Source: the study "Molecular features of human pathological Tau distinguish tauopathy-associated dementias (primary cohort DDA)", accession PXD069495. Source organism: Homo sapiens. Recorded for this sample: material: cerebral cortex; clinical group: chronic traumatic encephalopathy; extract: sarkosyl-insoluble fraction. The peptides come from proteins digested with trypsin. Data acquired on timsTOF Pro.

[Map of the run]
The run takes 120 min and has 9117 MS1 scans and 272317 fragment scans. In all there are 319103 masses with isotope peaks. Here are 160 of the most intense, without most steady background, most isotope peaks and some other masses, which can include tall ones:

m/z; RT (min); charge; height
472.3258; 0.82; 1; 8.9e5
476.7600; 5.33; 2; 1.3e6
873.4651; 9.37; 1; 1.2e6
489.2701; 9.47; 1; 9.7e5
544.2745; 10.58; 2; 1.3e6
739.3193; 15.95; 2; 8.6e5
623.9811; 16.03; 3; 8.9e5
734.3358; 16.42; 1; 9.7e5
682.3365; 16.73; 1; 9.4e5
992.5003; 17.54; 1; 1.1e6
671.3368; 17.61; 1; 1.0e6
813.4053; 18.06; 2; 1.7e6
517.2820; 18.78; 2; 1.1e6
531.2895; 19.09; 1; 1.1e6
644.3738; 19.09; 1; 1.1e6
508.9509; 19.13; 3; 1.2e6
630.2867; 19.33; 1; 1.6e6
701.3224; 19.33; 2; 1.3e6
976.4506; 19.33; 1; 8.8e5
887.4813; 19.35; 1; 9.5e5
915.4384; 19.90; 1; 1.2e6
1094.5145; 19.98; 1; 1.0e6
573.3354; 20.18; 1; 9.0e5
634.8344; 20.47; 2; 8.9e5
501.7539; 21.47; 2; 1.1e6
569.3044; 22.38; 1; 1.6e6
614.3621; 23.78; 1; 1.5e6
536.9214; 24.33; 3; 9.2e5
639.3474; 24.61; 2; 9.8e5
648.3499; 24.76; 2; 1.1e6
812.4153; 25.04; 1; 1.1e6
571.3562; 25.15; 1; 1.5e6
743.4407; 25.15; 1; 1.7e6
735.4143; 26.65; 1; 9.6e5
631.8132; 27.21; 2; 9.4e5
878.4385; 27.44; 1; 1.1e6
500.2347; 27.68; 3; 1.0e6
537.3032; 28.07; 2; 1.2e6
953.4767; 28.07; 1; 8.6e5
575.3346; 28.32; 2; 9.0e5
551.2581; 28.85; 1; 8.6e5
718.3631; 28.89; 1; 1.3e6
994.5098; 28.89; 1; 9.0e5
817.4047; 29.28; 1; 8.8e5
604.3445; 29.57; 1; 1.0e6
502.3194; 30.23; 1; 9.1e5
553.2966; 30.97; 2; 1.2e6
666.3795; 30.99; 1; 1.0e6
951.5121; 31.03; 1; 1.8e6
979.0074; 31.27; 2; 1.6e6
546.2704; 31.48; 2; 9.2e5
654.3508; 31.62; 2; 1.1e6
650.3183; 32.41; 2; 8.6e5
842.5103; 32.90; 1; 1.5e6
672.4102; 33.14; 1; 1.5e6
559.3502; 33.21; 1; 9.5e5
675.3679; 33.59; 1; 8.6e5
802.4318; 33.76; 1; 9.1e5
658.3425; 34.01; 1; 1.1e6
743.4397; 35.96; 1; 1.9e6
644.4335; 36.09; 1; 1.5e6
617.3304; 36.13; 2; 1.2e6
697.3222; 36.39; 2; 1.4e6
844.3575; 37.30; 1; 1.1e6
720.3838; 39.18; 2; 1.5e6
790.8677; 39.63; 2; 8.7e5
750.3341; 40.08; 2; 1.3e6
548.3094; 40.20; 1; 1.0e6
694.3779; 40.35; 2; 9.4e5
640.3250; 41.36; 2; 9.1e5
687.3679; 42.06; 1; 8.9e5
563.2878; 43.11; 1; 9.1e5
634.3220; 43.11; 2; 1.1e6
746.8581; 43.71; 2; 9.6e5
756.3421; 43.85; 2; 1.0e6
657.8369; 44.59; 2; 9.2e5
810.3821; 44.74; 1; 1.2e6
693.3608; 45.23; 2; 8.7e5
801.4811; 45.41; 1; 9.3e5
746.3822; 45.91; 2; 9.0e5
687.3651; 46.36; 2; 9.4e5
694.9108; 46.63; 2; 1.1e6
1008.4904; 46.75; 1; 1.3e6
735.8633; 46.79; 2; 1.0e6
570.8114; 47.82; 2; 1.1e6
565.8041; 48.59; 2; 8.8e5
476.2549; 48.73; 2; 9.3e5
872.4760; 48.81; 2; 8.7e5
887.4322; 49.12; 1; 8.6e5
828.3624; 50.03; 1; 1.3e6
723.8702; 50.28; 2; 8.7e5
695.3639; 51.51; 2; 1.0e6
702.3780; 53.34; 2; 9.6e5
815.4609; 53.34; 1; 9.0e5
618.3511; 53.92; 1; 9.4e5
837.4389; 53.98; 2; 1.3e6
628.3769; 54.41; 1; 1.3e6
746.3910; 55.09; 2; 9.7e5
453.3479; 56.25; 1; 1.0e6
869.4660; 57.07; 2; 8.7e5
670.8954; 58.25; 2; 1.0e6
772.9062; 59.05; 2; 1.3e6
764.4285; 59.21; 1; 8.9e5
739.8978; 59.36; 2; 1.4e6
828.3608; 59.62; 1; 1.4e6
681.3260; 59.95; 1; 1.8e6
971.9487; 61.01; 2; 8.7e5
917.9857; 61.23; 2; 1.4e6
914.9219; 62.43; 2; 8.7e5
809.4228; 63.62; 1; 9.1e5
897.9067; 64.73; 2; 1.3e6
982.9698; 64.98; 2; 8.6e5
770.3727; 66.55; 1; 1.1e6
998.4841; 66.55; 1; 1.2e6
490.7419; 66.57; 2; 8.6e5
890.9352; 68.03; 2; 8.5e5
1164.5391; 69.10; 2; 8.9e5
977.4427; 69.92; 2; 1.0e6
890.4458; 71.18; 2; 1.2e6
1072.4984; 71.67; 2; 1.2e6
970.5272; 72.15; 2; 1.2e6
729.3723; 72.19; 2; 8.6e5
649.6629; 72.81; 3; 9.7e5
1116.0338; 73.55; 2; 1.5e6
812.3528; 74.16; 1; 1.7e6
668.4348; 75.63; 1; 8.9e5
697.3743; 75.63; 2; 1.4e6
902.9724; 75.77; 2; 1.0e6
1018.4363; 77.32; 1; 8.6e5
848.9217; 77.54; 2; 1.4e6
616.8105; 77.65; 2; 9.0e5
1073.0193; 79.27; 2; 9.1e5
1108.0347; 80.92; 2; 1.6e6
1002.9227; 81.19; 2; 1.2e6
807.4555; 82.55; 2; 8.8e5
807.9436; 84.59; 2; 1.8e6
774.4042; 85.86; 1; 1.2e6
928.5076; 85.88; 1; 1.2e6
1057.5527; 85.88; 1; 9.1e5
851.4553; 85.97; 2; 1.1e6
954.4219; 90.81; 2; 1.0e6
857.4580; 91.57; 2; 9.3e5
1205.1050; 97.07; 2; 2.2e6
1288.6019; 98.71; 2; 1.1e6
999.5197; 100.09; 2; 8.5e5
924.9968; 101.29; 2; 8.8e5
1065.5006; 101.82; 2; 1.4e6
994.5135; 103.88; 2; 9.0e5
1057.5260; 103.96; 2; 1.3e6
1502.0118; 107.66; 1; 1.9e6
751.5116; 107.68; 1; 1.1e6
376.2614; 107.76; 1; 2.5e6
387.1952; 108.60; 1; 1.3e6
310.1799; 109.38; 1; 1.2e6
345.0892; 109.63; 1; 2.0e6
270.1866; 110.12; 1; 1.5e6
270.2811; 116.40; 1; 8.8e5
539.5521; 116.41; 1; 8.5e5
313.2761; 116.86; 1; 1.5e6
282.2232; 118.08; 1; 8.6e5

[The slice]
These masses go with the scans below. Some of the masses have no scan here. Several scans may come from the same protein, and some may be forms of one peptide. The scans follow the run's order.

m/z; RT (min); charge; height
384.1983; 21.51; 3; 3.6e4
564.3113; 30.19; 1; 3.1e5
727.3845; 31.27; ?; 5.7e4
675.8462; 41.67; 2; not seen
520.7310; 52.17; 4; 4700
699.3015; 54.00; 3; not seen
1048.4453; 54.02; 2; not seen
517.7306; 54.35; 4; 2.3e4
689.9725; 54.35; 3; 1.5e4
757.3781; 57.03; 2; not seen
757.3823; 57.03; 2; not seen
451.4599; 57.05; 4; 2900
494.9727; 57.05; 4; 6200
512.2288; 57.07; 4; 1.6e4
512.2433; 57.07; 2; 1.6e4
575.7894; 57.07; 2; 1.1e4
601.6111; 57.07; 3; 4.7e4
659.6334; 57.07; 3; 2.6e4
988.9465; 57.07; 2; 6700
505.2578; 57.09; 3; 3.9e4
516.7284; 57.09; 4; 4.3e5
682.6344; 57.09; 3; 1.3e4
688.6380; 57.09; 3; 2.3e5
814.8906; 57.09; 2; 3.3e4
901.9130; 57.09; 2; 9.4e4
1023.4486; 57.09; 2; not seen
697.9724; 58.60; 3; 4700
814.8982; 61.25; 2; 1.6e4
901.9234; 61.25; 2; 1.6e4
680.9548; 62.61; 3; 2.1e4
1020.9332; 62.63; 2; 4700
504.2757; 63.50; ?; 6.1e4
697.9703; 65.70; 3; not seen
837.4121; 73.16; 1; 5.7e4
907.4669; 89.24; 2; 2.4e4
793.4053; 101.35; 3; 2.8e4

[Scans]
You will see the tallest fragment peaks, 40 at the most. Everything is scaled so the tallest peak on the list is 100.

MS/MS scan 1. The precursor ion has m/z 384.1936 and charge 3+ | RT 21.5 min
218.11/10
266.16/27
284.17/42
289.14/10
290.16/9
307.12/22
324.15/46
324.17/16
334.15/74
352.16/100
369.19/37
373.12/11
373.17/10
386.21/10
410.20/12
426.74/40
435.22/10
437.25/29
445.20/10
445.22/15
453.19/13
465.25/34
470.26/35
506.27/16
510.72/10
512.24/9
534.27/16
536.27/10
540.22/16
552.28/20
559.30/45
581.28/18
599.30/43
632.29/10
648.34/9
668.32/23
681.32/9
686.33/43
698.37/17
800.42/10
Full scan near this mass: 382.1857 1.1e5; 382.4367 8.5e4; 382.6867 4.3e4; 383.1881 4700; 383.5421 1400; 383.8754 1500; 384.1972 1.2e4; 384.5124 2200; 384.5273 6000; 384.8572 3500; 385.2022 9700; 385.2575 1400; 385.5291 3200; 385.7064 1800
Peak labels: y2-H2O = 266.16 | y2 = 284.17 | internal WH = 324.15 | a3 = 324.17 | b3-H2O = 334.15 | b3 = 352.16 | a4 = 437.25 | internal EWH = 453.19 | b4 = 465.25 | y3 = 470.26 | b5-H2O = 534.27 | internal SEWH = 540.22 | b5 = 552.28 | y4-H2O = 581.28 | y4 = 599.30 | y5-H2O = 668.32 | b6 = 681.32 | y5 = 686.33
Proposed peptide: HVDISEWHK (secure, 99%)

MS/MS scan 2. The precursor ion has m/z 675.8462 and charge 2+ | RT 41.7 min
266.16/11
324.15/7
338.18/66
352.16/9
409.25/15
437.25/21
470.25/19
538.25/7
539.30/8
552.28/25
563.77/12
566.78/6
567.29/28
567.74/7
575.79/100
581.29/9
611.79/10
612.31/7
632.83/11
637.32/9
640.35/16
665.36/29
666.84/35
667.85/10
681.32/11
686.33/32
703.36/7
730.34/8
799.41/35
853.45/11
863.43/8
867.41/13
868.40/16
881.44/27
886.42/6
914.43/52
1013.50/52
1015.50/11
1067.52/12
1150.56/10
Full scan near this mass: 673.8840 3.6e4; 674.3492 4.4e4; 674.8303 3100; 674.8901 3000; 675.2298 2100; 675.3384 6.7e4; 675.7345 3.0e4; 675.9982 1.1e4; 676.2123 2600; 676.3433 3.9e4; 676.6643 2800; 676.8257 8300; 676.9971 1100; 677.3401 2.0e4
Against scan 1, this peptide measures about 200.12 Da heavier. The peaks in common include scan 1's y3 and y5. Shifted by that mass: scan 1's b3 to 552.28 (b5 here), b4 to 665.36 (b6 here), b6 to 881.44 (b8 here), y4 to 799.41 (y6 here).
Peak labels: y2-H2O = 266.16 | internal WH = 324.15 | b3 = 338.18 | internal HVD = 352.16 | a4 = 409.25 | b4 = 437.25 | y3 = 470.25 | b5 = 552.28 | y9-H2O²⁺ = 566.78 | y9²⁺ = 575.79 | y4-H2O = 581.29 | b6 = 665.36 | prec-H2O²⁺ = 666.84 | y5 = 686.33 | y6 = 799.41 | b8-H2O = 863.43 | b8 = 881.44 | y7 = 914.43 | y8 = 1013.50 | b9 = 1067.52 | y9 = 1150.56
Proposed peptide: SLHVDISEWHK (secure, 99%)

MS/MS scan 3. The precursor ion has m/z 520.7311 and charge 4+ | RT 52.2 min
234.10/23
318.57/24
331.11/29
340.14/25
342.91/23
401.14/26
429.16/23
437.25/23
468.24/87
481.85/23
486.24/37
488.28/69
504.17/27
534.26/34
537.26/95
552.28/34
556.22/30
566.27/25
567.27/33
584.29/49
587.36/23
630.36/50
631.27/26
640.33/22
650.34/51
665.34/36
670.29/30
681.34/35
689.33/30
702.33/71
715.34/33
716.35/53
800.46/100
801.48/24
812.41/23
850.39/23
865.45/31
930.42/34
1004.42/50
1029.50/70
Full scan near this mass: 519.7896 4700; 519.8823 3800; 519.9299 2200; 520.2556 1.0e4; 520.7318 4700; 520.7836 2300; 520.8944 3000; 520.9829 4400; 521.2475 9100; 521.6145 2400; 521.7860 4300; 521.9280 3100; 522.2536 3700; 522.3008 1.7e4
Peak labels: y3-H2O = 468.24 | y3 = 486.24 | y10²⁺ = 640.33 | y5 = 702.33 | y7 = 930.42 | y8 = 1029.50
Proposed peptide: SC[+71.0371]C[+71.0371]DYSLHVDISEW[+15.9949]HK (outside chance, 30%) / SC[+71.0371]C[+71.0371]DYSLHVDISEWH[+15.9949]K (outside chance, 10%)

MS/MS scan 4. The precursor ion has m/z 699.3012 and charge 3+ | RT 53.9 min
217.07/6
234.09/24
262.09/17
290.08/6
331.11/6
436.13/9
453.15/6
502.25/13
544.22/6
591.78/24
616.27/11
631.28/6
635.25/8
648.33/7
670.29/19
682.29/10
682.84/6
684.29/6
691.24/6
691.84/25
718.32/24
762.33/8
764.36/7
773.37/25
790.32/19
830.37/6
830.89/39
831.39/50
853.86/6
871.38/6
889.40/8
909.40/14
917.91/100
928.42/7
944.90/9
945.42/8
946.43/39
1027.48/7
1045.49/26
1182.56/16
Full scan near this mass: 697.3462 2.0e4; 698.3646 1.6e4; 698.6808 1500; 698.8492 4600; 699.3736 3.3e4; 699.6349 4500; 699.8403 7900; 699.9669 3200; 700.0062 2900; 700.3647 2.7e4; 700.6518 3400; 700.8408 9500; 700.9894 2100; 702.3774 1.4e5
Peak labels: a2 = 234.09 | b2 = 262.09 | b3 = 436.13 | internal C[+71.0371]DY = 453.15 | y3 = 502.25 | y9²⁺ = 591.78 | y4 = 631.28 | y10²⁺ = 648.33 | y15³⁺ = 670.29 | y11-H2O²⁺ = 682.84 | y11²⁺ = 691.84 | y5 = 718.32 | y12-H2O²⁺ = 764.36 | y12²⁺ = 773.37 | y13²⁺ = 830.89 | y6 = 831.39 | y14-NH3²⁺ = 909.40 | y14²⁺ = 917.91 | y7-H2O = 928.42 | y7 = 946.43 | y8-H2O = 1027.48 | y8 = 1045.49 | y9 = 1182.56
Proposed peptide: SC[+71.0371]C[+71.0371]DYSLHVDISEW[+31.9898]HK (probable, 85%)

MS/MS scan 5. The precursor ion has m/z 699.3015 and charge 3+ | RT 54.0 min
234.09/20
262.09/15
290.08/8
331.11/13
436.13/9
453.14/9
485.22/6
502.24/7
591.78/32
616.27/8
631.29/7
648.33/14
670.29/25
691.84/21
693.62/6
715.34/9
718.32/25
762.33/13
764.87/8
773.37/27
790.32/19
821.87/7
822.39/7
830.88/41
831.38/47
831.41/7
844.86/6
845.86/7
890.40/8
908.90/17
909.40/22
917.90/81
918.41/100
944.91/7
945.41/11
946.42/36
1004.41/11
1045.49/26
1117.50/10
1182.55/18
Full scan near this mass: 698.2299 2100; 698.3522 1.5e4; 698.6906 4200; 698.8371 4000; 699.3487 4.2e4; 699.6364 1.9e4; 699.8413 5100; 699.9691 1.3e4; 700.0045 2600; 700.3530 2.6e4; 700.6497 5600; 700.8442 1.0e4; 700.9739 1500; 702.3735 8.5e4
The same precursor as scan 4 and at about the same time. The peaks in common include scan 4's y9, y9²⁺, y10²⁺, y11²⁺, y12²⁺, y13²⁺, y14²⁺ and y15³⁺.
Peak labels: a2 = 234.09 | b2 = 262.09 | internal C[+71.0371]D = 290.08 | b3 = 436.13 | internal C[+71.0371]DY = 453.14 | y3-NH3 = 485.22 | y3 = 502.24 | y9²⁺ = 591.78 | y4 = 631.29 | y10²⁺ = 648.33 | y15³⁺ = 670.29 | y11²⁺ = 691.84 | prec-NH3³⁺ = 693.62 | y5 = 718.32 | y12-NH3²⁺ = 764.87 | y12²⁺ = 773.37 | y13-H2O²⁺ = 821.87 | y13²⁺ = 830.88 | y13²⁺ iso1 = 831.38 | y6 = 831.41 | y14-H2O²⁺ = 908.90 | y14-NH3²⁺ = 909.40 | y14²⁺ = 917.90 | y14²⁺ iso1 = 918.41 | y7 = 946.42 | y8 = 1045.49 | y9 = 1182.55
Proposed peptide: SC[+71.0371]C[+71.0371]DYSLHVDISEW[+31.9898]HK (probable, 85%)

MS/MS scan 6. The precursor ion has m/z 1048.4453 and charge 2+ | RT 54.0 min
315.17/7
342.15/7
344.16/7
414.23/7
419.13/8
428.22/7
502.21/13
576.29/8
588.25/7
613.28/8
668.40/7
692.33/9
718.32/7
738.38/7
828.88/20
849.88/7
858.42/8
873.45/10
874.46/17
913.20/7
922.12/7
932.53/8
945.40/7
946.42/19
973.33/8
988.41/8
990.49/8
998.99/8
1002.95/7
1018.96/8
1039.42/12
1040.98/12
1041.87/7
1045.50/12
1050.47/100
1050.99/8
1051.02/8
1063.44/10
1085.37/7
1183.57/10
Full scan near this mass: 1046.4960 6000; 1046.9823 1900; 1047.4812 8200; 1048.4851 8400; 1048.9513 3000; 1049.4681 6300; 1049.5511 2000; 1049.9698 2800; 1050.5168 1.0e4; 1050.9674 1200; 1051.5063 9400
Peak labels: y4-H2O = 613.28 | y5 = 718.32 | y7 = 946.42 | prec-H2O²⁺ = 1039.42 | y8 = 1045.50
Proposed peptide: SC[+71.0371]C[+71.0371]DYSLHVDISEW[+31.9898]HK (outside chance, 35%)

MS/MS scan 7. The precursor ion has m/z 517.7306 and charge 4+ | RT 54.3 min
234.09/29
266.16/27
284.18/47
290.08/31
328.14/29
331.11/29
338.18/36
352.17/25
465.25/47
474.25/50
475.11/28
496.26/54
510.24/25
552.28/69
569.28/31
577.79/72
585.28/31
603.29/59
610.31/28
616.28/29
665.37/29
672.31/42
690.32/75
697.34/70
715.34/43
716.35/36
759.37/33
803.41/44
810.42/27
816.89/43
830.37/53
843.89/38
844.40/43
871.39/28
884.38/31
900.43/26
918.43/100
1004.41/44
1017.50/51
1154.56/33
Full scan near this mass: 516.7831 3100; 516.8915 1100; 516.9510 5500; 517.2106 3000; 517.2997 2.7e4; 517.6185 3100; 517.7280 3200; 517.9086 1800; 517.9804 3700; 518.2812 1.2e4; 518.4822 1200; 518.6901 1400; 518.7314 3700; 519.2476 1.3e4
Relative to scan 4, the neutral mass is about 27.99 Da lighter. Moved by the same mass: that scan's y3 to 474.25, y4 to 603.29, y5 to 690.32, y6 to 803.41, y7 to 918.43.
Peak labels: a2 = 234.09 | y2-H2O = 266.16 | y2 = 284.18 | internal C[+71.0371]D = 290.08 | internal W[+3.9949]H = 328.14 | internal SLH = 338.18 | internal LHVD = 465.25 | y3 = 474.25 | y9²⁺ = 577.79 | y4-H2O = 585.28 | y4 = 603.29 | y5-H2O = 672.31 | y5 = 690.32 | y12²⁺ = 759.37 | y6 = 803.41 | y13²⁺ = 816.89 | y7-H2O = 900.43 | y7 = 918.43 | y8 = 1017.50 | y9 = 1154.56
Proposed peptide: SC[+71.0371]C[+71.0371]DYSLHVDISEW[+3.9949]HK (probable, 90%)

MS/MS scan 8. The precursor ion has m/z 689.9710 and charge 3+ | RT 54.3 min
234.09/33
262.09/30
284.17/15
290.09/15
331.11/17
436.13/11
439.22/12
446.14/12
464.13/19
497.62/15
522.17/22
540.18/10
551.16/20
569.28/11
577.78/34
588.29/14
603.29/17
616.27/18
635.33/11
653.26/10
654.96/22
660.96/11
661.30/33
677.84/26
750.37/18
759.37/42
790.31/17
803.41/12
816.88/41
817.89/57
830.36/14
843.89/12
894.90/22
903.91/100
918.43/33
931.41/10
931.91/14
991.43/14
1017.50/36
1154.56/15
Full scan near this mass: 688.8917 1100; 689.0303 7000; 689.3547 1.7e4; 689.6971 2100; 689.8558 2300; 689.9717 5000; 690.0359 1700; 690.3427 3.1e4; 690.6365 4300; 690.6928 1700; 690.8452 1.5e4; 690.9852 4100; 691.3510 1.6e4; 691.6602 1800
The same neutral mass as scan 7, in a different charge state and at about the same time. Recurring here: scan 7's y4, y6, y7, y8, y9, y9²⁺, y12²⁺ and y13²⁺.
Peak labels: a2 = 234.09 | b2 = 262.09 | y2 = 284.17 | b3 = 436.13 | internal C[+71.0371]C[+71.0371]D = 464.13 | internal C[+71.0371]DYS = 540.18 | b4 = 551.16 | y9²⁺ = 577.78 | y4 = 603.29 | y15³⁺ = 660.96 | y11²⁺ = 677.84 | y12-H2O²⁺ = 750.37 | y12²⁺ = 759.37 | y6 = 803.41 | y13²⁺ = 816.88 | y14-H2O²⁺ = 894.90 | y14²⁺ = 903.91 | y7 = 918.43 | y8 = 1017.50 | y9 = 1154.56
Proposed peptide: SC[+71.0371]C[+71.0371]DYSLHVDISEW[+3.9949]HK (probable, 85%)

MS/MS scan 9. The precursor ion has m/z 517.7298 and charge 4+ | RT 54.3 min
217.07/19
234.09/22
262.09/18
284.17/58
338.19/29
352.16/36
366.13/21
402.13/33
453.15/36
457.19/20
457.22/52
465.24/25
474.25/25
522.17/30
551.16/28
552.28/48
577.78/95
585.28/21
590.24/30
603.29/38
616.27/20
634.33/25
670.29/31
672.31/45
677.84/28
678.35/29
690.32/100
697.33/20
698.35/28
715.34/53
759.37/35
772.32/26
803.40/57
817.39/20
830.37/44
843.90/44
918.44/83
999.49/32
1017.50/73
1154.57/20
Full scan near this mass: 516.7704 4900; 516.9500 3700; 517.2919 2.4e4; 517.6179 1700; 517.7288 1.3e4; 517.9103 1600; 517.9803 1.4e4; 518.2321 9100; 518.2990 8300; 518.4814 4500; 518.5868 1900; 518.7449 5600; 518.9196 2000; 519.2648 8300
The same neutral mass as scan 8, in a different charge state and at about the same time. Shared peaks include scan 8's y4, y6, y7, y8, y9, y9²⁺, y11²⁺ and y12²⁺.
Peak labels: a2 = 234.09 | b2 = 262.09 | y2 = 284.17 | internal SLH = 338.19 | internal HVD = 352.16 | internal DYS = 366.13 | internal EW[+3.9949]H = 457.19 | y3-NH3 = 457.22 | y3 = 474.25 | b4 = 551.16 | y9²⁺ = 577.78 | y4-H2O = 585.28 | y4 = 603.29 | y10²⁺ = 634.33 | y5-H2O = 672.31 | y11²⁺ = 677.84 | y11²⁺ iso1 = 678.35 | y5 = 690.32 | y12²⁺ = 759.37 | y6 = 803.40 | y7 = 918.44 | y8-H2O = 999.49 | y8 = 1017.50 | y9 = 1154.57
Proposed peptide: SC[+71.0371]C[+71.0371]DYSLHVDISEW[+3.9949]HK (probable, 90%)

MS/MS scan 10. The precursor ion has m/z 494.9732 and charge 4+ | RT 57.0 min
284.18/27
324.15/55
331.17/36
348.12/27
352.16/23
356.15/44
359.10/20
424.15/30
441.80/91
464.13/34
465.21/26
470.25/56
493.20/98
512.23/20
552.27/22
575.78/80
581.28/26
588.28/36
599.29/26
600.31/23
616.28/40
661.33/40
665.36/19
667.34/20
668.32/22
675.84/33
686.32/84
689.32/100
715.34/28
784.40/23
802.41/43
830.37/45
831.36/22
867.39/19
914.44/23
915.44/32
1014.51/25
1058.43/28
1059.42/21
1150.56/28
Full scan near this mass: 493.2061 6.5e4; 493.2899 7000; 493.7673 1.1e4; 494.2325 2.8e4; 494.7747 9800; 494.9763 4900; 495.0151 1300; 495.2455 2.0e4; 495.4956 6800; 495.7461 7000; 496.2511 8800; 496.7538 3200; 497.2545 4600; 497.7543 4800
Compared with scan 2, the neutral mass is about 626.19 Da heavier. Recurring here: scan 2's y3, y5, y7, y9 and y9²⁺.
Peak labels: y2 = 284.18 | internal HVD = 352.16 | b3 = 464.13 | y3 = 470.25 | y9²⁺ = 575.78 | y4-H2O = 581.28 | y4 = 599.29 | y5-H2O = 668.32 | y11²⁺ = 675.84 | y5 = 686.32 | y7 = 914.44 | y9 = 1150.56
Proposed peptide: C[+71.0371]C[+71.0371]DYSLHVDISEWHK (secure, 99%)

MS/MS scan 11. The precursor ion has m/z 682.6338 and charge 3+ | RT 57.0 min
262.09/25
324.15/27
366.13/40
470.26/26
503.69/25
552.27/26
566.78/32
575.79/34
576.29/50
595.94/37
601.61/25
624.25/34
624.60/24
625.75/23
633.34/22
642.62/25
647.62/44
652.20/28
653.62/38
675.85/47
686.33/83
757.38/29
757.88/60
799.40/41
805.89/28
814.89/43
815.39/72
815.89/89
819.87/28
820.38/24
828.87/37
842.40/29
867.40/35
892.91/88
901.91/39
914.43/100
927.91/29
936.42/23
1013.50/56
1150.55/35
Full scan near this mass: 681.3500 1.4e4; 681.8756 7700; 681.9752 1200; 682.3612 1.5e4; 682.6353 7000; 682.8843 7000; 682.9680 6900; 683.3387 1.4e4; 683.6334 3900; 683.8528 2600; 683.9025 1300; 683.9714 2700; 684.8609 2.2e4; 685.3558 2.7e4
Compared with scan 8, this peptide measures about 22.01 Da lighter. Shared peaks include scan 8's b2. Moved by the same mass, divided by the ion's charge: scan 8's y13²⁺ to 805.89, y14²⁺ to 892.91, y15³⁺ to 653.62.
Peak labels: b2 = 262.09 | internal WH = 324.15 | y3 = 470.26 | y9-H2O²⁺ = 566.78 | y9²⁺ = 575.79 | b10²⁺ = 624.25 | y15³⁺ = 653.62 | y11²⁺ = 675.85 | y5 = 686.33 | y12²⁺ = 757.38 | y6 = 799.40 | y13²⁺ = 805.89 | y14²⁺ = 892.91 | y7 = 914.43 | y8 = 1013.50 | y9 = 1150.55
Proposed peptide: SC[+71.0371]C[+71.0371]D[-18.0106]YSLHVDISEWHK (favoured, 80%) / S[-18.0106]C[+71.0371]C[+71.0371]DYSLHVDISEWHK (outside chance, 5%)

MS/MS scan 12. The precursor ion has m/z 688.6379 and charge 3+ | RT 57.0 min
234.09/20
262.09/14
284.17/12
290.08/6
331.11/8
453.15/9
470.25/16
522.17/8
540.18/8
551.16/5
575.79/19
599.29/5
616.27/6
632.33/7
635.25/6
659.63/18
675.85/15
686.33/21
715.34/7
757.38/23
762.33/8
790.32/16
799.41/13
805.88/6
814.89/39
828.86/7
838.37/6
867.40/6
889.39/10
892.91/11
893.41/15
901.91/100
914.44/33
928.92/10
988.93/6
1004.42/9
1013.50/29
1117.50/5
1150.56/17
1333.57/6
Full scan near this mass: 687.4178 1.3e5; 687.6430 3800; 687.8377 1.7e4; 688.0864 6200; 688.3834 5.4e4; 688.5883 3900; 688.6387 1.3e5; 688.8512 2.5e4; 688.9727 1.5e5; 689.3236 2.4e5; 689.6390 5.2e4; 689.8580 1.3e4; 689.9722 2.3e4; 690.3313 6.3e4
Against scan 9, the neutral mass is about 4.00 Da lighter. The peaks in common include scan 9's b2, b4 and y2. Shifted by that mass: that scan's y3 to 470.25, y4 to 599.29, y5 to 686.33, y6 to 799.41, y7 to 914.44.
Peak labels: a2 = 234.09 | b2 = 262.09 | y2 = 284.17 | internal C[+71.0371]D = 290.08 | internal C[+71.0371]DY = 453.15 | y3 = 470.25 | internal C[+71.0371]DYS = 540.18 | b4 = 551.16 | y9²⁺ = 575.79 | y4 = 599.29 | y10²⁺ = 632.33 | y15³⁺ = 659.63 | y11²⁺ = 675.85 | y5 = 686.33 | y12²⁺ = 757.38 | y6 = 799.41 | y13-H2O²⁺ = 805.88 | y13²⁺ = 814.89 | y14-H2O²⁺ = 892.91 | y14-NH3²⁺ = 893.41 | y14²⁺ = 901.91 | y7 = 914.44 | y15²⁺ = 988.93 | y8 = 1013.50 | y9 = 1150.56
Proposed peptide: SC[+71.0371]C[+71.0371]DYSLHVDISEWHK (secure, 99%)

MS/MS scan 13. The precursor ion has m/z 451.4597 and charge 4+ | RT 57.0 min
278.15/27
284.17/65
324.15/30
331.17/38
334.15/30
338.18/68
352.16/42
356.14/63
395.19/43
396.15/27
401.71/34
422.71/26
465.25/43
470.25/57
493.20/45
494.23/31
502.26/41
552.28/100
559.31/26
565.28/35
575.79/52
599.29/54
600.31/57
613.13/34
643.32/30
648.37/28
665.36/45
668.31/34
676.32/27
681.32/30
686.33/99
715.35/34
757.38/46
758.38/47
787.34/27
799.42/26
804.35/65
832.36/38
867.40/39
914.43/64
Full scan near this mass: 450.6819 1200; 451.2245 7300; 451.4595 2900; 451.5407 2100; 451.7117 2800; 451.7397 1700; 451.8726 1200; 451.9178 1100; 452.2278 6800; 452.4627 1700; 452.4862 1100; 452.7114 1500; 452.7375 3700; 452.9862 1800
Compared with scan 10, this peptide measures about 174.05 Da lighter. The two peak together, so the shorter may have broken off the longer in the ion source. Shared peaks include that scan's y2, y3, y4, y5, y7 and y9²⁺.
Peak labels: y2 = 284.17 | internal SLH = 338.18 | internal HVD = 352.16 | internal LHVD = 465.25 | y3 = 470.25 | y9²⁺ = 575.79 | y4 = 599.29 | y5-H2O = 668.31 | y5 = 686.33 | y12²⁺ = 757.38 | y6 = 799.42 | y7 = 914.43
Proposed peptide: C[+71.0371]DYSLHVDISEWHK (secure, 99%)

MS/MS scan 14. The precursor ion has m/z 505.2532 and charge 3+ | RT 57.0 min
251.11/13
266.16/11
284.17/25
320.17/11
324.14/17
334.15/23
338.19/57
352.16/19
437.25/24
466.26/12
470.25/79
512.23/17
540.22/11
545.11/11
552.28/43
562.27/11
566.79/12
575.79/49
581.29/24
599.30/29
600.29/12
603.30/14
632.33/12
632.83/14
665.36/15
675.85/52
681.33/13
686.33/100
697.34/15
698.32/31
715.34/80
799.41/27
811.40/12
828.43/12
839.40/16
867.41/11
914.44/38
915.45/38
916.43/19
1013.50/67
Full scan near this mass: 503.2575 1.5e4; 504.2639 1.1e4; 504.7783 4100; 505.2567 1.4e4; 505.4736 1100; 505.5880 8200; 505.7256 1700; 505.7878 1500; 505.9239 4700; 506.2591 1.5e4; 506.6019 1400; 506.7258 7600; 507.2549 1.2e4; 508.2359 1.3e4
Compared with scan 2, the neutral mass is about 163.06 Da heavier. Shared peaks include that scan's y3, y5, y6, y7, y8 and y9²⁺. Moved by the same mass: that scan's b5 to 715.34 (b6 here), b6 to 828.43 (b7 here).
Peak labels: b2 = 251.11 | y2-H2O = 266.16 | y2 = 284.17 | internal SLH-H2O = 320.17 | internal SLH = 338.19 | internal HVD = 352.16 | internal SLHV = 437.25 | y3 = 470.25 | internal SEWH = 540.22 | y9-H2O²⁺ = 566.79 | y9²⁺ = 575.79 | y4-H2O = 581.29 | y4 = 599.30 | y10²⁺ = 632.33 | y10²⁺ iso1 = 632.83 | y11²⁺ = 675.85 | y5 = 686.33 | b6-H2O = 697.34 | b6 = 715.34 | y6 = 799.41 | b7 = 828.43 | y7 = 914.44 | b8 = 915.45 | y8 = 1013.50
Proposed peptide: YSLHVDISEWHK (secure, 99%)

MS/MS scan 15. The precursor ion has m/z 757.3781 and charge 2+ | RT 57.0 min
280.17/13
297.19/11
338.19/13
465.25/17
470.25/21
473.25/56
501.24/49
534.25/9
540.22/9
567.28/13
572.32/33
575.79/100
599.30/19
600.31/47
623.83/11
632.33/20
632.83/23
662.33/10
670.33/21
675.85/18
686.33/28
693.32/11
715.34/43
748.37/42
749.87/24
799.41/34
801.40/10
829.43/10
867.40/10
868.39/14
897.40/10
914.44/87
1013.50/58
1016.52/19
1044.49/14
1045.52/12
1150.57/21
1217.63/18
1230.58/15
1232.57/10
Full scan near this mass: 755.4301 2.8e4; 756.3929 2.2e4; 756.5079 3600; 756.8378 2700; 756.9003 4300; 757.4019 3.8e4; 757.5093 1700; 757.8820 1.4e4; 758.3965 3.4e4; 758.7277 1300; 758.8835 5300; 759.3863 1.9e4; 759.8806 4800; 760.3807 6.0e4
The same neutral mass as scan 14, in a different charge state and at about the same time. Recurring here: scan 14's y4, y5, y6, y7, y8, y9²⁺, y10²⁺ and y11²⁺.
Peak labels: internal LHVD = 465.25 | y3 = 470.25 | a4 = 473.25 | b4 = 501.24 | internal SEWH = 540.22 | y9-NH3²⁺ = 567.28 | a5 = 572.32 | y9²⁺ = 575.79 | y4 = 599.30 | b5 = 600.31 | y10²⁺ = 632.33 | y11²⁺ = 675.85 | y5 = 686.33 | b6 = 715.34 | prec-H2O²⁺ = 748.37 | y6 = 799.41 | y7-NH3 = 897.40 | y7 = 914.44 | y8 = 1013.50 | b9 = 1044.49 | y9 = 1150.57 | b10 = 1230.58
Proposed peptide: YSLHVDISEWHK (secure, 99%)

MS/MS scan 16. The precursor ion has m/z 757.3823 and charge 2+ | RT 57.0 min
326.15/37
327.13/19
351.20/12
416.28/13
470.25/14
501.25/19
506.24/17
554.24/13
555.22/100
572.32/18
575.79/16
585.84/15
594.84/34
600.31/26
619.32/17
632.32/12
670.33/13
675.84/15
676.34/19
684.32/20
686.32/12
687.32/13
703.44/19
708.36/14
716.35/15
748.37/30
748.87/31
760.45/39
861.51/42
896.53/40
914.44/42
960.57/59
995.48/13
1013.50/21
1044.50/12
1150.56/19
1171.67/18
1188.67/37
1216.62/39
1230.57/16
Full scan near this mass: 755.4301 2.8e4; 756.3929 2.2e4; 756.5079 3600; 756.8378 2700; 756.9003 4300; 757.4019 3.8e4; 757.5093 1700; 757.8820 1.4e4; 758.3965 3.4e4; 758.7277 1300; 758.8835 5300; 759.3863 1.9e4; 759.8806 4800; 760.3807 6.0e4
Same precursor as scan 15 and at about the same time. The peaks in common include that scan's y3, y5, y7, y8, y9, y9²⁺, y10²⁺ and y11²⁺.
Peak labels: y3 = 470.25 | b4 = 501.25 | a5 = 572.32 | y9²⁺ = 575.79 | b5 = 600.31 | y10²⁺ = 632.32 | y11²⁺ = 675.84 | y11²⁺ iso1 = 676.34 | b11²⁺ = 684.32 | y5 = 686.32 | prec-H2O²⁺ = 748.37 | prec-NH3²⁺ = 748.87 | y7 = 914.44 | y8-H2O = 995.48 | y8 = 1013.50 | b9 = 1044.50 | y9 = 1150.56 | b10 = 1230.57
Proposed peptide: YSLHVDISEWHK (secure, 99%)

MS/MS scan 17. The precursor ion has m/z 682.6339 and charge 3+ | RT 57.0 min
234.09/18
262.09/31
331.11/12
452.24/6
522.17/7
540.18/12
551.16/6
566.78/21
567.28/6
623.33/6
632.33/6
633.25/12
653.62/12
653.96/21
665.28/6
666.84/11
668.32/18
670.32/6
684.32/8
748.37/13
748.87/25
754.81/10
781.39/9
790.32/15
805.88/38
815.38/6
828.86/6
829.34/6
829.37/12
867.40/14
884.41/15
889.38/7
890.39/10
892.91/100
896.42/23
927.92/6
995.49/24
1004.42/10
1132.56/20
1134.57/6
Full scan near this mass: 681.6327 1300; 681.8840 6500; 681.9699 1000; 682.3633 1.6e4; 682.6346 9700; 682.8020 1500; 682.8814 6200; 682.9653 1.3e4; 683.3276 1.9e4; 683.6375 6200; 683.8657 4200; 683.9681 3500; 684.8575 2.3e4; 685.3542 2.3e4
Peak labels: a2 = 234.09 | b2 = 262.09 | y3-H2O = 452.24 | internal C[+71.0371]DYS = 540.18 | b4 = 551.16 | y9²⁺ = 566.78 | y10²⁺ = 623.33 | b10²⁺ = 633.25 | y15³⁺ = 653.62 | y15³⁺ iso1 = 653.96 | y11²⁺ = 666.84 | y5 = 668.32 | y12²⁺ = 748.37 | y6 = 781.39 | y13²⁺ = 805.88 | y14-NH3²⁺ = 884.41 | y14²⁺ = 892.91 | y7 = 896.42 | y8 = 995.49 | y9 = 1132.56
Proposed peptide: SC[+71.0371]C[+71.0371]DYSLHVDIS[-18.0106]EWHK (outside chance, 25%) / SC[+71.0371]C[+71.0371]DYSLHVDISE[-18.0106]WHK (outside chance, 20%)

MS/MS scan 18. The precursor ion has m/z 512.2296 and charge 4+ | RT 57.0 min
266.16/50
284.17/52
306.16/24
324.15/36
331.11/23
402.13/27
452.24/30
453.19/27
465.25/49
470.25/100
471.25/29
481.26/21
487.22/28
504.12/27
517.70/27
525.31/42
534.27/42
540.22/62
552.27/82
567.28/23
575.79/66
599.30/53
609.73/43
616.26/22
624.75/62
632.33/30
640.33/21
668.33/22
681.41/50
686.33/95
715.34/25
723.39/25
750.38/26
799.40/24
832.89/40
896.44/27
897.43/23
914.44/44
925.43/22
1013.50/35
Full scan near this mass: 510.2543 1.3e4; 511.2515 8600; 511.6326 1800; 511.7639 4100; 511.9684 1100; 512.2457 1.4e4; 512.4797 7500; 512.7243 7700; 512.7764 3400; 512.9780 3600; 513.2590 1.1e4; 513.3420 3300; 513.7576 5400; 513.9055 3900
Peak labels: y2-H2O = 266.16 | y2 = 284.17 | y3-H2O = 452.24 | internal EWH = 453.19 | internal LHVD = 465.25 | y3 = 470.25 | internal SEWH = 540.22 | y9-NH3²⁺ = 567.28 | y9²⁺ = 575.79 | y4 = 599.30 | y10²⁺ = 632.33 | y5 = 686.33 | y6 = 799.40 | y7-H2O = 896.44 | y7-NH3 = 897.43 | y7 = 914.44 | y8 = 1013.50
Proposed peptide: SC[+71.0371]C[+71.0371]DYS[-18.0106]LHVDISEWHK (outside chance, 30%) / S[-18.0106]C[+71.0371]C[+71.0371]DYSLHVDISEWHK (outside chance, 30%) / SC[+71.0371]C[+71.0371]D[-18.0106]YSLHVDISEWHK (outside chance, 25%)

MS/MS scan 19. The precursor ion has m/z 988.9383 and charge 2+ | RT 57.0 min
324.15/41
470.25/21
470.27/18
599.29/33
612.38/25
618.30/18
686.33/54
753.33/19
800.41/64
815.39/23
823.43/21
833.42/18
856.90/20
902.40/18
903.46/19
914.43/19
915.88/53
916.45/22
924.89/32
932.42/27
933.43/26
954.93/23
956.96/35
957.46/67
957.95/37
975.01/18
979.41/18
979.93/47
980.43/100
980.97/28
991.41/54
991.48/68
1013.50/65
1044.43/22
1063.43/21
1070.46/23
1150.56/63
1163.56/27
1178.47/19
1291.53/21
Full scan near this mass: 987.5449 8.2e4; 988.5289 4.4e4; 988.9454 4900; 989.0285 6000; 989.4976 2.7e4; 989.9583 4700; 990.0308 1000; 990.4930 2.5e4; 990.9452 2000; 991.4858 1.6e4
Same neutral mass as scan 10, in a different charge state and at about the same time. The peaks in common include scan 10's y3, y4, y5, y7 and y9.
Peak labels: y3 = 470.25 | y4 = 599.29 | y5 = 686.33 | y7 = 914.43 | b14²⁺ = 915.88 | prec-H2O²⁺ = 979.93 | prec-NH3²⁺ = 980.43 | y8 = 1013.50 | b8 = 1063.43 | y9 = 1150.56 | b9 = 1178.47 | b10 = 1291.53
Proposed peptide: C[+71.0371]C[+71.0371]DYSLHVDISEWHK (secure, 99%)

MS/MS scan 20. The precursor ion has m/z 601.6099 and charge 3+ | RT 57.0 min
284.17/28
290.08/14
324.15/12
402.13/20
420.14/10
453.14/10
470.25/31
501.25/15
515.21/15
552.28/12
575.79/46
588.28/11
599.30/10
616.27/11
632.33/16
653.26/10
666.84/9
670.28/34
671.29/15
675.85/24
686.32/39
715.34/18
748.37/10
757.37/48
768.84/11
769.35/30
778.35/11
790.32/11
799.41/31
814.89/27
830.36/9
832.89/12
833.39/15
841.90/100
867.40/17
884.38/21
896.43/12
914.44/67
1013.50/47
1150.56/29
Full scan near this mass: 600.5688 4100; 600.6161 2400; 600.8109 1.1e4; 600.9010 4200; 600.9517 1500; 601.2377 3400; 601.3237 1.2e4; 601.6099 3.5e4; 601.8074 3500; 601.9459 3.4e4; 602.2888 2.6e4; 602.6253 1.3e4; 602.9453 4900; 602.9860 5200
Same neutral mass as scan 13, at another charge and at about the same time. Shared peaks include scan 13's y2, y3, y4, y5, y6, y7, y9²⁺ and y12²⁺.
Peak labels: y2 = 284.17 | b2 = 290.08 | internal WH = 324.15 | b3 = 453.14 | y3 = 470.25 | internal YSLH = 501.25 | y9²⁺ = 575.79 | y4 = 599.30 | y10²⁺ = 632.33 | b5 = 653.26 | y11-H2O²⁺ = 666.84 | y11²⁺ = 675.85 | y5 = 686.32 | y12-H2O²⁺ = 748.37 | y12²⁺ = 757.37 | b6 = 790.32 | y6 = 799.41 | y13²⁺ = 814.89 | y7-H2O = 896.43 | y7 = 914.44 | y8 = 1013.50 | y9 = 1150.56
Proposed peptide: C[+71.0371]DYSLHVDISEWHK (secure, 99%)

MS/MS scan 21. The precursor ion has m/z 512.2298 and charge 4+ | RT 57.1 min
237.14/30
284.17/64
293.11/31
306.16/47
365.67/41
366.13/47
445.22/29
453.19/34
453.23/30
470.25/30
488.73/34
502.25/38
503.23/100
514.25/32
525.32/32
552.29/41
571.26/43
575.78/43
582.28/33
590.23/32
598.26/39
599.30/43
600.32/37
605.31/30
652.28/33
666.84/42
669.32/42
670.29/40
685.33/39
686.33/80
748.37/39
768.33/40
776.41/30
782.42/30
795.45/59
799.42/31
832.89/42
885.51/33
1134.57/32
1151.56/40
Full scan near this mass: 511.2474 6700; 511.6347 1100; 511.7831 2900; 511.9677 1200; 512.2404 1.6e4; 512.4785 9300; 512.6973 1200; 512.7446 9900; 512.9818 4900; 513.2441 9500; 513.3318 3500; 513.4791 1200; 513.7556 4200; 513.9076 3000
Relative to scan 12, the neutral mass is about 18.00 Da lighter. Shared peaks include scan 12's y2, y3, y4, y5 and y9²⁺. Moved by the same mass, divided by the ion's charge: scan 12's y11²⁺ to 666.84, y12²⁺ to 748.37.
Peak labels: y2 = 284.17 | y3-NH3 = 453.23 | y3 = 470.25 | y9²⁺ = 575.78 | y4 = 599.30 | y11²⁺ = 666.84 | y5 = 686.33 | y12²⁺ = 748.37
Proposed peptide: SC[+71.0371]C[+71.0371]DYS[-18.0106]LHVDISEWHK (favoured, 75%) / SC[+71.0371]C[+71.0371]DYSLHVD[-18.0106]ISEWHK (outside chance, 10%)

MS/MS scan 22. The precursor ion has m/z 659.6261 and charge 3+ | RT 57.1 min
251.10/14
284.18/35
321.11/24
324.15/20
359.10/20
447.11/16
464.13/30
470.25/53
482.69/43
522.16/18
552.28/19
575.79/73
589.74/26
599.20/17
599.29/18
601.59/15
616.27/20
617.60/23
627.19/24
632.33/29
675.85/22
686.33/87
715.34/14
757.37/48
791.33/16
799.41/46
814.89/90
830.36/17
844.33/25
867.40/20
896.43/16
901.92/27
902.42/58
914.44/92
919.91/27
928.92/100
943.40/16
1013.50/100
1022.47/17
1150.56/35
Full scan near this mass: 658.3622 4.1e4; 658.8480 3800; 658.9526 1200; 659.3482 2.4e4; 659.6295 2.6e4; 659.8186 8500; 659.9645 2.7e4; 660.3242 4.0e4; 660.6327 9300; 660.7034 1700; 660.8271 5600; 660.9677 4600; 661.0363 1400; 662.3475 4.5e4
Same neutral mass as scan 19, at another charge and at about the same time. The peaks in common include that scan's y3, y4, y5, y7, y8 and y9.
Peak labels: internal YS = 251.10 | y2 = 284.18 | a2 = 321.11 | internal WH = 324.15 | b3 = 464.13 | y3 = 470.25 | b7²⁺ = 482.69 | y9²⁺ = 575.79 | b9²⁺ = 589.74 | a4 = 599.20 | y4 = 599.29 | b4 = 627.19 | y10²⁺ = 632.33 | y11²⁺ = 675.85 | y5 = 686.33 | y12²⁺ = 757.37 | y6 = 799.41 | y13²⁺ = 814.89 | y7-H2O = 896.43 | y14²⁺ = 901.92 | y7 = 914.44 | y8 = 1013.50 | y9 = 1150.56
Proposed peptide: C[+71.0371]C[+71.0371]DYSLHVDISEWHK (secure, 99%)

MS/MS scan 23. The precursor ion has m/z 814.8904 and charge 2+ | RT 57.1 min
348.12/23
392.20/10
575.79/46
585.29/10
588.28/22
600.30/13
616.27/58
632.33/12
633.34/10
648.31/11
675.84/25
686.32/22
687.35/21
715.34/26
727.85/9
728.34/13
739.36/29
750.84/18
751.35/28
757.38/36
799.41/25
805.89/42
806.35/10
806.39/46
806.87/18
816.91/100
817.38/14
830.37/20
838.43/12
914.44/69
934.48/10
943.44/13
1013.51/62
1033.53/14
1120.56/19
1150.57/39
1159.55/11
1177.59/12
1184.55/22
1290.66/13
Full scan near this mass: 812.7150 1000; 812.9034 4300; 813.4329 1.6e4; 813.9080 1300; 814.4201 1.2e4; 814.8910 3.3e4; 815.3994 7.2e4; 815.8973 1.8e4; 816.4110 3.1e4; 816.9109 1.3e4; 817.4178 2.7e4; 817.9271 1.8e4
Against scan 16, the neutral mass is about 115.02 Da heavier. The peaks in common include that scan's y5, y7, y8, y9, y9²⁺, y10²⁺ and y11²⁺. Shifted by that mass: scan 16's b4 to 616.27 (b5 here), b5 to 715.34 (b6 here).
Peak labels: y9²⁺ = 575.79 | a5 = 588.28 | b5 = 616.27 | y10²⁺ = 632.33 | y11²⁺ = 675.84 | y5 = 686.32 | a6 = 687.35 | b6 = 715.34 | y12²⁺ = 757.38 | y6 = 799.41 | prec-H2O²⁺ = 805.89 | prec-H2O²⁺ iso1 = 806.39 | b7 = 830.37 | y7 = 914.44 | b8 = 943.44 | y8 = 1013.51 | y9 = 1150.57
Proposed peptide: DYSLHVDISEWHK (secure, 99%)

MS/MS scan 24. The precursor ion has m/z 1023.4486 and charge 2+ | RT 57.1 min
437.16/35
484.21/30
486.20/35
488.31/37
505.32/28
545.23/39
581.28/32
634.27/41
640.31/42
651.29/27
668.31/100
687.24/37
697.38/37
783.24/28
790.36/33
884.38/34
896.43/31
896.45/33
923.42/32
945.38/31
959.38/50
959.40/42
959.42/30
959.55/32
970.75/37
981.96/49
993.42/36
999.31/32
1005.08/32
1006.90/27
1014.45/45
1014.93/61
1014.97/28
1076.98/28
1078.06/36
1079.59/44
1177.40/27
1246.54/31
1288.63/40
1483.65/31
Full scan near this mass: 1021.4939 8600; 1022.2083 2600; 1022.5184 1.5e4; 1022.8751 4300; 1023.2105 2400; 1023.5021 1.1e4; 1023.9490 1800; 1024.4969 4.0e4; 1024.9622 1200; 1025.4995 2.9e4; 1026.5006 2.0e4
Peak labels: no ion series assigned
Proposed peptide: none found

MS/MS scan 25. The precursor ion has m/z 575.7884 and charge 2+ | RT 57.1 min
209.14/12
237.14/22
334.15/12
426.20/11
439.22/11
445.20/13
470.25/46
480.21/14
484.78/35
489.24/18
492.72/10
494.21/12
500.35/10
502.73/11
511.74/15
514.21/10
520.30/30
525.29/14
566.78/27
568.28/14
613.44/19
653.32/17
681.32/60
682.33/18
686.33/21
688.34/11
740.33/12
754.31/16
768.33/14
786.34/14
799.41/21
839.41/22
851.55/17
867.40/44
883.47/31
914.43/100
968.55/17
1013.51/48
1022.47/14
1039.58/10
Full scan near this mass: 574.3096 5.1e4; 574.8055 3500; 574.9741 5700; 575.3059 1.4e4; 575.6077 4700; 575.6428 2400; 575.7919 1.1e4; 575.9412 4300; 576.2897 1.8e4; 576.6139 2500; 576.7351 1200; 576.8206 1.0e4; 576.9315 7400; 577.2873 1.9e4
Same neutral mass as scan 1, at another charge, but 36 min later. The peaks in common include scan 1's b6, y3 and y5.
Peak labels: a2 = 209.14 | b2 = 237.14 | b3-H2O = 334.15 | internal DISE = 445.20 | y3 = 470.25 | b8²⁺ = 502.73 | prec-H2O²⁺ = 566.78 | a6 = 653.32 | b6 = 681.32 | y5 = 686.33 | y6 = 799.41 | b7 = 867.40 | y7 = 914.43 | y8 = 1013.51
Proposed peptide: HVDISEWHK (secure, 99%)

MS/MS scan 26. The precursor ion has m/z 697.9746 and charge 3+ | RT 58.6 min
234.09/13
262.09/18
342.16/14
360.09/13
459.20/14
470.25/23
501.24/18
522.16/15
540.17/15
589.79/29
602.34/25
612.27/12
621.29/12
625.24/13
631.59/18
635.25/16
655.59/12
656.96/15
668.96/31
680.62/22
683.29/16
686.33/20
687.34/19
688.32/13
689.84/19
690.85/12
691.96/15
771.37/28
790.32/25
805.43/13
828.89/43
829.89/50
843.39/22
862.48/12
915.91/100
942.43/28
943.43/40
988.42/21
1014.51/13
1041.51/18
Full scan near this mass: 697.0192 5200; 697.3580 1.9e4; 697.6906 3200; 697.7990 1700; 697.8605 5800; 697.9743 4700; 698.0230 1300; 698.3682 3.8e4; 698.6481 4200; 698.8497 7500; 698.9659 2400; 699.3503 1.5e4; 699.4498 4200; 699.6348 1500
Compared with scan 12, the neutral mass is about 28.01 Da heavier. Shared peaks include scan 12's b2 and y3. Shifted by that mass, divided by the ion's charge: scan 12's y7 to 942.43, y8 to 1041.51, y9²⁺ to 589.79, y11²⁺ to 689.84, y12²⁺ to 771.37.
Peak labels: a2 = 234.09 | b2 = 262.09 | y3 = 470.25 | y9²⁺ = 589.79 | y15³⁺ = 668.96 | y11²⁺ = 689.84 | prec-H2O³⁺ = 691.96 | y12²⁺ = 771.37 | y13²⁺ = 828.89 | y14²⁺ = 915.91 | y7 = 942.43 | y8 = 1041.51
Proposed peptide: SC[+71.0371]C[+71.0371]DYSLHVDIS[+27.9949]EWHK (uncertain, 55%)

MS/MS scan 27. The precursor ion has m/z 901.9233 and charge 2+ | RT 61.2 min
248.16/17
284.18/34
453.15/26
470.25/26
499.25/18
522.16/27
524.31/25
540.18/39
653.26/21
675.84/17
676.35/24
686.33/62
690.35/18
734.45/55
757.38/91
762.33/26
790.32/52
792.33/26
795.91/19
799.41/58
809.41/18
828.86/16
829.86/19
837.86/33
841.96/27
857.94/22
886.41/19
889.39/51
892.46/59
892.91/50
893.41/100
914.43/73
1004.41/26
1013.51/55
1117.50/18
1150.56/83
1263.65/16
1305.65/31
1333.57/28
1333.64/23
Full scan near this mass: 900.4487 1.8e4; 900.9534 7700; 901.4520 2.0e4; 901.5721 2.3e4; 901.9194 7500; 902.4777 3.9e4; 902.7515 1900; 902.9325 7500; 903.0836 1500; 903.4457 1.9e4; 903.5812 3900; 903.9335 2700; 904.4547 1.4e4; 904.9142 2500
The same neutral mass as scan 13, at another charge, but 4 min later. The peaks in common include that scan's y2, y3, y5, y6, y7 and y12²⁺.
Peak labels: y2 = 284.18 | b3 = 453.15 | y3 = 470.25 | b4-H2O = 522.16 | b4 = 540.18 | b5 = 653.26 | y11²⁺ = 675.84 | y11²⁺ iso1 = 676.35 | y5 = 686.33 | y12²⁺ = 757.38 | a6 = 762.33 | b6 = 790.32 | y6 = 799.41 | b13²⁺ = 828.86 | b7 = 889.39 | prec-H2O²⁺ = 892.91 | prec-NH3²⁺ = 893.41 | y7 = 914.43 | b8 = 1004.41 | y8 = 1013.51 | b9 = 1117.50 | y9 = 1150.56 | y10 = 1263.65 | b11 = 1333.57 | y11-NH3 = 1333.64
Proposed peptide: C[+71.0371]DYSLHVDISEWHK (secure, 99%)

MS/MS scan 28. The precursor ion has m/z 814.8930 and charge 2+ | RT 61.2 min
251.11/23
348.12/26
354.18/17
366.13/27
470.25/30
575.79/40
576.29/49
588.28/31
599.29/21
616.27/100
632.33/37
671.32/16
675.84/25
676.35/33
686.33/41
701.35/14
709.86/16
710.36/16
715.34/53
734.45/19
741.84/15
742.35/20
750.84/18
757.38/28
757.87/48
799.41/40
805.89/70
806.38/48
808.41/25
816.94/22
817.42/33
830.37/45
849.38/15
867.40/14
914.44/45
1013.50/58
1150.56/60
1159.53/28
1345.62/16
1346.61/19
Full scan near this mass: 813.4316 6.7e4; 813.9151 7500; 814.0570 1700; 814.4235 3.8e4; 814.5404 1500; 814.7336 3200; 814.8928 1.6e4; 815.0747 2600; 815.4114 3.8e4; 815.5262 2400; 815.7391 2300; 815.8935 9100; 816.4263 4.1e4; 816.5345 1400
The same precursor as scan 23, but 4 min later. Shared peaks include scan 23's y6, y7, y8, y9, y9²⁺, y10²⁺, y11²⁺ and y12²⁺.
Peak labels: a2 = 251.11 | b3-H2O = 348.12 | b3 = 366.13 | y3 = 470.25 | y9²⁺ = 575.79 | y9²⁺ iso1 = 576.29 | a5 = 588.28 | y4 = 599.29 | b5 = 616.27 | y10²⁺ = 632.33 | y11²⁺ = 675.84 | y11²⁺ iso1 = 676.35 | y5 = 686.33 | b6 = 715.34 | b12²⁺ = 741.84 | y12²⁺ = 757.38 | y6 = 799.41 | prec-H2O²⁺ = 805.89 | prec-NH3²⁺ = 806.38 | b7 = 830.37 | y7 = 914.44 | y8 = 1013.50 | y9 = 1150.56 | b10 = 1159.53 | b11 = 1345.62
Proposed peptide: DYSLHVDISEWHK (secure, 99%)

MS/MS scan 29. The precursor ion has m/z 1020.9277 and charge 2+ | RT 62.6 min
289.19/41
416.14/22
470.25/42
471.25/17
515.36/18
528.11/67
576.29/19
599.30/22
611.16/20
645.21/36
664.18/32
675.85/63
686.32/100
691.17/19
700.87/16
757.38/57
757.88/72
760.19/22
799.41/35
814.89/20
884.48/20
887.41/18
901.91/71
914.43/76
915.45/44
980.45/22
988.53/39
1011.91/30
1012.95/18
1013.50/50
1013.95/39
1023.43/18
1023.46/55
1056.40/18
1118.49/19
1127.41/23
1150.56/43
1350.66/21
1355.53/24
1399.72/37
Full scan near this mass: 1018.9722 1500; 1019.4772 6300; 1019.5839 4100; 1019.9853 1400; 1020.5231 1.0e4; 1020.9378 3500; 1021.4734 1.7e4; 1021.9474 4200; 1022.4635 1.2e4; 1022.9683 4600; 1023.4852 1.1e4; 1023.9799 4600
Compared with scan 12, the neutral mass is about 23.05 Da lighter. Recurring here: that scan's y6, y7, y8, y9, y11²⁺, y12²⁺, y13²⁺ and y14²⁺. Moved by the same mass: that scan's b4 to 528.11.
Peak labels: y3 = 470.25 | b4 = 528.11 | y4 = 599.30 | y11²⁺ = 675.85 | y5 = 686.32 | b5 = 691.17 | y12²⁺ = 757.38 | y12²⁺ iso1 = 757.88 | b6-H2O = 760.19 | y6 = 799.41 | y13²⁺ = 814.89 | y14²⁺ = 901.91 | y7 = 914.43 | prec-H2O²⁺ = 1011.91 | y8 = 1013.50 | b9 = 1127.41 | y9 = 1150.56 | y11 = 1350.66 | b11 = 1355.53
Proposed peptide: SC[+47.9847]C[+71.0371]DYSLHVDISEWHK (probable, 90%)

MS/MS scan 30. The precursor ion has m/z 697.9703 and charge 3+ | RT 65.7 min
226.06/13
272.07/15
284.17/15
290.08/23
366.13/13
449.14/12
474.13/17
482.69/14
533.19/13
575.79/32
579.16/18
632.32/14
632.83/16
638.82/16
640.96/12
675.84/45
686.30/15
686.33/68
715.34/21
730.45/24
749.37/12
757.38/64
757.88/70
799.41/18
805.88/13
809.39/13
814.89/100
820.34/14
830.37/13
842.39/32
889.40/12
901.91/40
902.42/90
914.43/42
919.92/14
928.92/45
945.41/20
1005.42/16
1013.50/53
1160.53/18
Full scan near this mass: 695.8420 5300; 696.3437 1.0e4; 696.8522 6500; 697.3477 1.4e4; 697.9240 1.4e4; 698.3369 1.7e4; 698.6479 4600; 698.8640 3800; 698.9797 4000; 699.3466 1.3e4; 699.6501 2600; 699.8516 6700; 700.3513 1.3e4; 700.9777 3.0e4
Relative to scan 12, the neutral mass is about 28.00 Da heavier. Recurring here: scan 12's y7, y8, y9²⁺, y10²⁺, y11²⁺, y12²⁺, y13²⁺ and y14²⁺. Moved by the same mass: that scan's b2 to 290.08, b4 to 579.16.
Peak labels: b2-H2O = 272.07 | y2 = 284.17 | b2 = 290.08 | internal DYS = 366.13 | y9²⁺ = 575.79 | b4 = 579.16 | y10²⁺ = 632.32 | y11²⁺ = 675.84 | y5 = 686.33 | y12²⁺ = 757.38 | y12²⁺ iso1 = 757.88 | y6 = 799.41 | y13-H2O²⁺ = 805.88 | y13²⁺ = 814.89 | y14²⁺ = 901.91 | y7 = 914.43 | y8 = 1013.50
Proposed peptide: [+27.9949]-SC[+71.0371]C[+71.0371]DYSLHVDISEWHK (favoured, 80%) / S[+27.9949]C[+71.0371]C[+71.0371]DYSLHVDISEWHK (outside chance, 10%)

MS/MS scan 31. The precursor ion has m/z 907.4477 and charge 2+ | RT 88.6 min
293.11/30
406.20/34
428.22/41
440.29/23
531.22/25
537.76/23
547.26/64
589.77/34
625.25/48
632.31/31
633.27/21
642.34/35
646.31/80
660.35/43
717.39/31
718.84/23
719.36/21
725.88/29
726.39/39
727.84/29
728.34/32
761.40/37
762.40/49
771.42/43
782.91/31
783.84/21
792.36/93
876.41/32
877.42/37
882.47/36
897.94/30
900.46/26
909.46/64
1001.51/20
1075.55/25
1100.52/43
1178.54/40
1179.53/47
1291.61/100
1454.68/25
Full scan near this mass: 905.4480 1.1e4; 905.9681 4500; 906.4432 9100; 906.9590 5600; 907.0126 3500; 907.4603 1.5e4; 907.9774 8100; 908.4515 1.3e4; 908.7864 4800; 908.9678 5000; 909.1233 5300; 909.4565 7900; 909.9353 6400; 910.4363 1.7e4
Peak labels: internal YE = 293.11 | internal IYE = 406.20 | internal DC[+71.0371]QI = 531.22 | b4 = 547.26 | b9²⁺ = 589.77 | b5-H2O = 642.34 | b10²⁺ = 646.31 | b5 = 660.35 | b11-H2O²⁺ = 718.84 | b11²⁺ = 727.84 | b11²⁺ iso1 = 728.34 | b6 = 761.40 | b12-NH3²⁺ = 783.84 | b12²⁺ = 792.36 | b7 = 876.41 | b9 = 1178.54 | b10 = 1291.61 | b11 = 1454.68
Proposed peptide: DRFQLTDC[+71.0371]QIYEVL (secure, 99%)

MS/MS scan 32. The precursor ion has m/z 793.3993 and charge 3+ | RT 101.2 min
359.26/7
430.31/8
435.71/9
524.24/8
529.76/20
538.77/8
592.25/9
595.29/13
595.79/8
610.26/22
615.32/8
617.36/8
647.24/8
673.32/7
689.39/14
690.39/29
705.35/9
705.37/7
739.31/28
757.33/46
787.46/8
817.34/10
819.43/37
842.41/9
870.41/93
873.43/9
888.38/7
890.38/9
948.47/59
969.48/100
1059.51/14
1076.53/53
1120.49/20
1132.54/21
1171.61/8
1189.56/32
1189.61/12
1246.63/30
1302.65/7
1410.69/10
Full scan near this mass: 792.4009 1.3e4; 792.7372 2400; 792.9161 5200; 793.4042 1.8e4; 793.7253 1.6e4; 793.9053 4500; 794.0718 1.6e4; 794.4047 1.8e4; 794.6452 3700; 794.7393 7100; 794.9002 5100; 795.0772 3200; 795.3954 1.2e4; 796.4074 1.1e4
Peak labels: y3 = 359.26 | y4 = 430.31 | y9-H2O²⁺ = 529.76 | y9²⁺ = 538.77 | b10²⁺ = 595.29 | y6 = 690.39 | y7 = 819.43 | y8 = 948.47 | y9-NH3 = 1059.51 | y9 = 1076.53 | b9 = 1132.54 | y10-H2O = 1171.61 | b10 = 1189.56 | y10 = 1189.61 | y11 = 1246.63 | b11 = 1302.65
Proposed peptide: HVDISEWHKGIQEEMEALVK (probable, 90%)

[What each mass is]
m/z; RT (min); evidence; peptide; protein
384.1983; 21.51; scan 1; HVDISEWHK; DPYSL2
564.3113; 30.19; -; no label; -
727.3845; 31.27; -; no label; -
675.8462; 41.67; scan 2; SLHVDISEWHK; DPYSL2
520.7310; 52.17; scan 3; SC[+71.0371]C[+71.0371]DYSLHVDISEW[+15.9949]HK (only a guess); DPYSL2, if the peptide is right
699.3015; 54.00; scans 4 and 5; SC[+71.0371]C[+71.0371]DYSLHVDISEW[+31.9898]HK; DPYSL2
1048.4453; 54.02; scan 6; SC[+71.0371]C[+71.0371]DYSLHVDISEW[+31.9898]HK (only a guess); DPYSL2, if the peptide is right
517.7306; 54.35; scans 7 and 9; SC[+71.0371]C[+71.0371]DYSLHVDISEW[+3.9949]HK; DPYSL2
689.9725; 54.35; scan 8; SC[+71.0371]C[+71.0371]DYSLHVDISEW[+3.9949]HK; DPYSL2
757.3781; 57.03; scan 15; YSLHVDISEWHK; DPYSL2
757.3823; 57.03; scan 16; YSLHVDISEWHK; DPYSL2
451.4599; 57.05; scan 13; C[+71.0371]DYSLHVDISEWHK; DPYSL2
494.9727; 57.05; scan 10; C[+71.0371]C[+71.0371]DYSLHVDISEWHK; DPYSL2
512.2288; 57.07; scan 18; SC[+71.0371]C[+71.0371]DYS[-18.0106]LHVDISEWHK (site uncertain); DPYSL2
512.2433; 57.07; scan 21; SC[+71.0371]C[+71.0371]DYS[-18.0106]LHVDISEWHK (site uncertain); DPYSL2
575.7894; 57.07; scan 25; HVDISEWHK; DPYSL2
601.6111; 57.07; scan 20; C[+71.0371]DYSLHVDISEWHK; DPYSL2
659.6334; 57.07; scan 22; C[+71.0371]C[+71.0371]DYSLHVDISEWHK; DPYSL2
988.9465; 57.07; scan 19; C[+71.0371]C[+71.0371]DYSLHVDISEWHK; DPYSL2
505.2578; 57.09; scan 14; YSLHVDISEWHK; DPYSL2
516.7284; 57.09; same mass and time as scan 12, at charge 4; SC[+71.0371]C[+71.0371]DYSLHVDISEWHK; DPYSL2
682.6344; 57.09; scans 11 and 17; SC[+71.0371]C[+71.0371]D[-18.0106]YSLHVDISEWHK (site uncertain); DPYSL2
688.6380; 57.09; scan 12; SC[+71.0371]C[+71.0371]DYSLHVDISEWHK; DPYSL2
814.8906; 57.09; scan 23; DYSLHVDISEWHK; DPYSL2
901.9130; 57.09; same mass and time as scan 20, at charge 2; C[+71.0371]DYSLHVDISEWHK; DPYSL2
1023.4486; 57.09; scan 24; no label; -
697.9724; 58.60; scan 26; SC[+71.0371]C[+71.0371]DYSLHVDIS[+27.9949]EWHK (uncertain); DPYSL2, if the peptide is right
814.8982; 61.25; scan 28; DYSLHVDISEWHK; DPYSL2
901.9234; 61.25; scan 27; C[+71.0371]DYSLHVDISEWHK; DPYSL2
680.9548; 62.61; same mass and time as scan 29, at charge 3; SC[+47.9847]C[+71.0371]DYSLHVDISEWHK; DPYSL2
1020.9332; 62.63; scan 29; SC[+47.9847]C[+71.0371]DYSLHVDISEWHK; DPYSL2
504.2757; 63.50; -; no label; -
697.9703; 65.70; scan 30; [+27.9949]-SC[+71.0371]C[+71.0371]DYSLHVDISEWHK (site uncertain); DPYSL2
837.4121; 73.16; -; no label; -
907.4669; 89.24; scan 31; DRFQLTDC[+71.0371]QIYEVL; DPYSL2
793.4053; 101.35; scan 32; HVDISEWHKGIQEEMEALVK; DPYSL2

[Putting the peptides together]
- Scans 1, 2, 4, 5, 7, 8, 9, 10, 11, 12, 13, 14, 15, 16, 18, 19, 20, 21, 22, 23, 25, 27, 28, 29, 30, 31 and 32: 9 peptides of Dihydropyrimidinase-related protein 2 (DPYSL2, Q16555). These scans cover residues 131-157 and 172-185 of its 572 residues. Scans 3, 6, 17 and 26 may belong here too.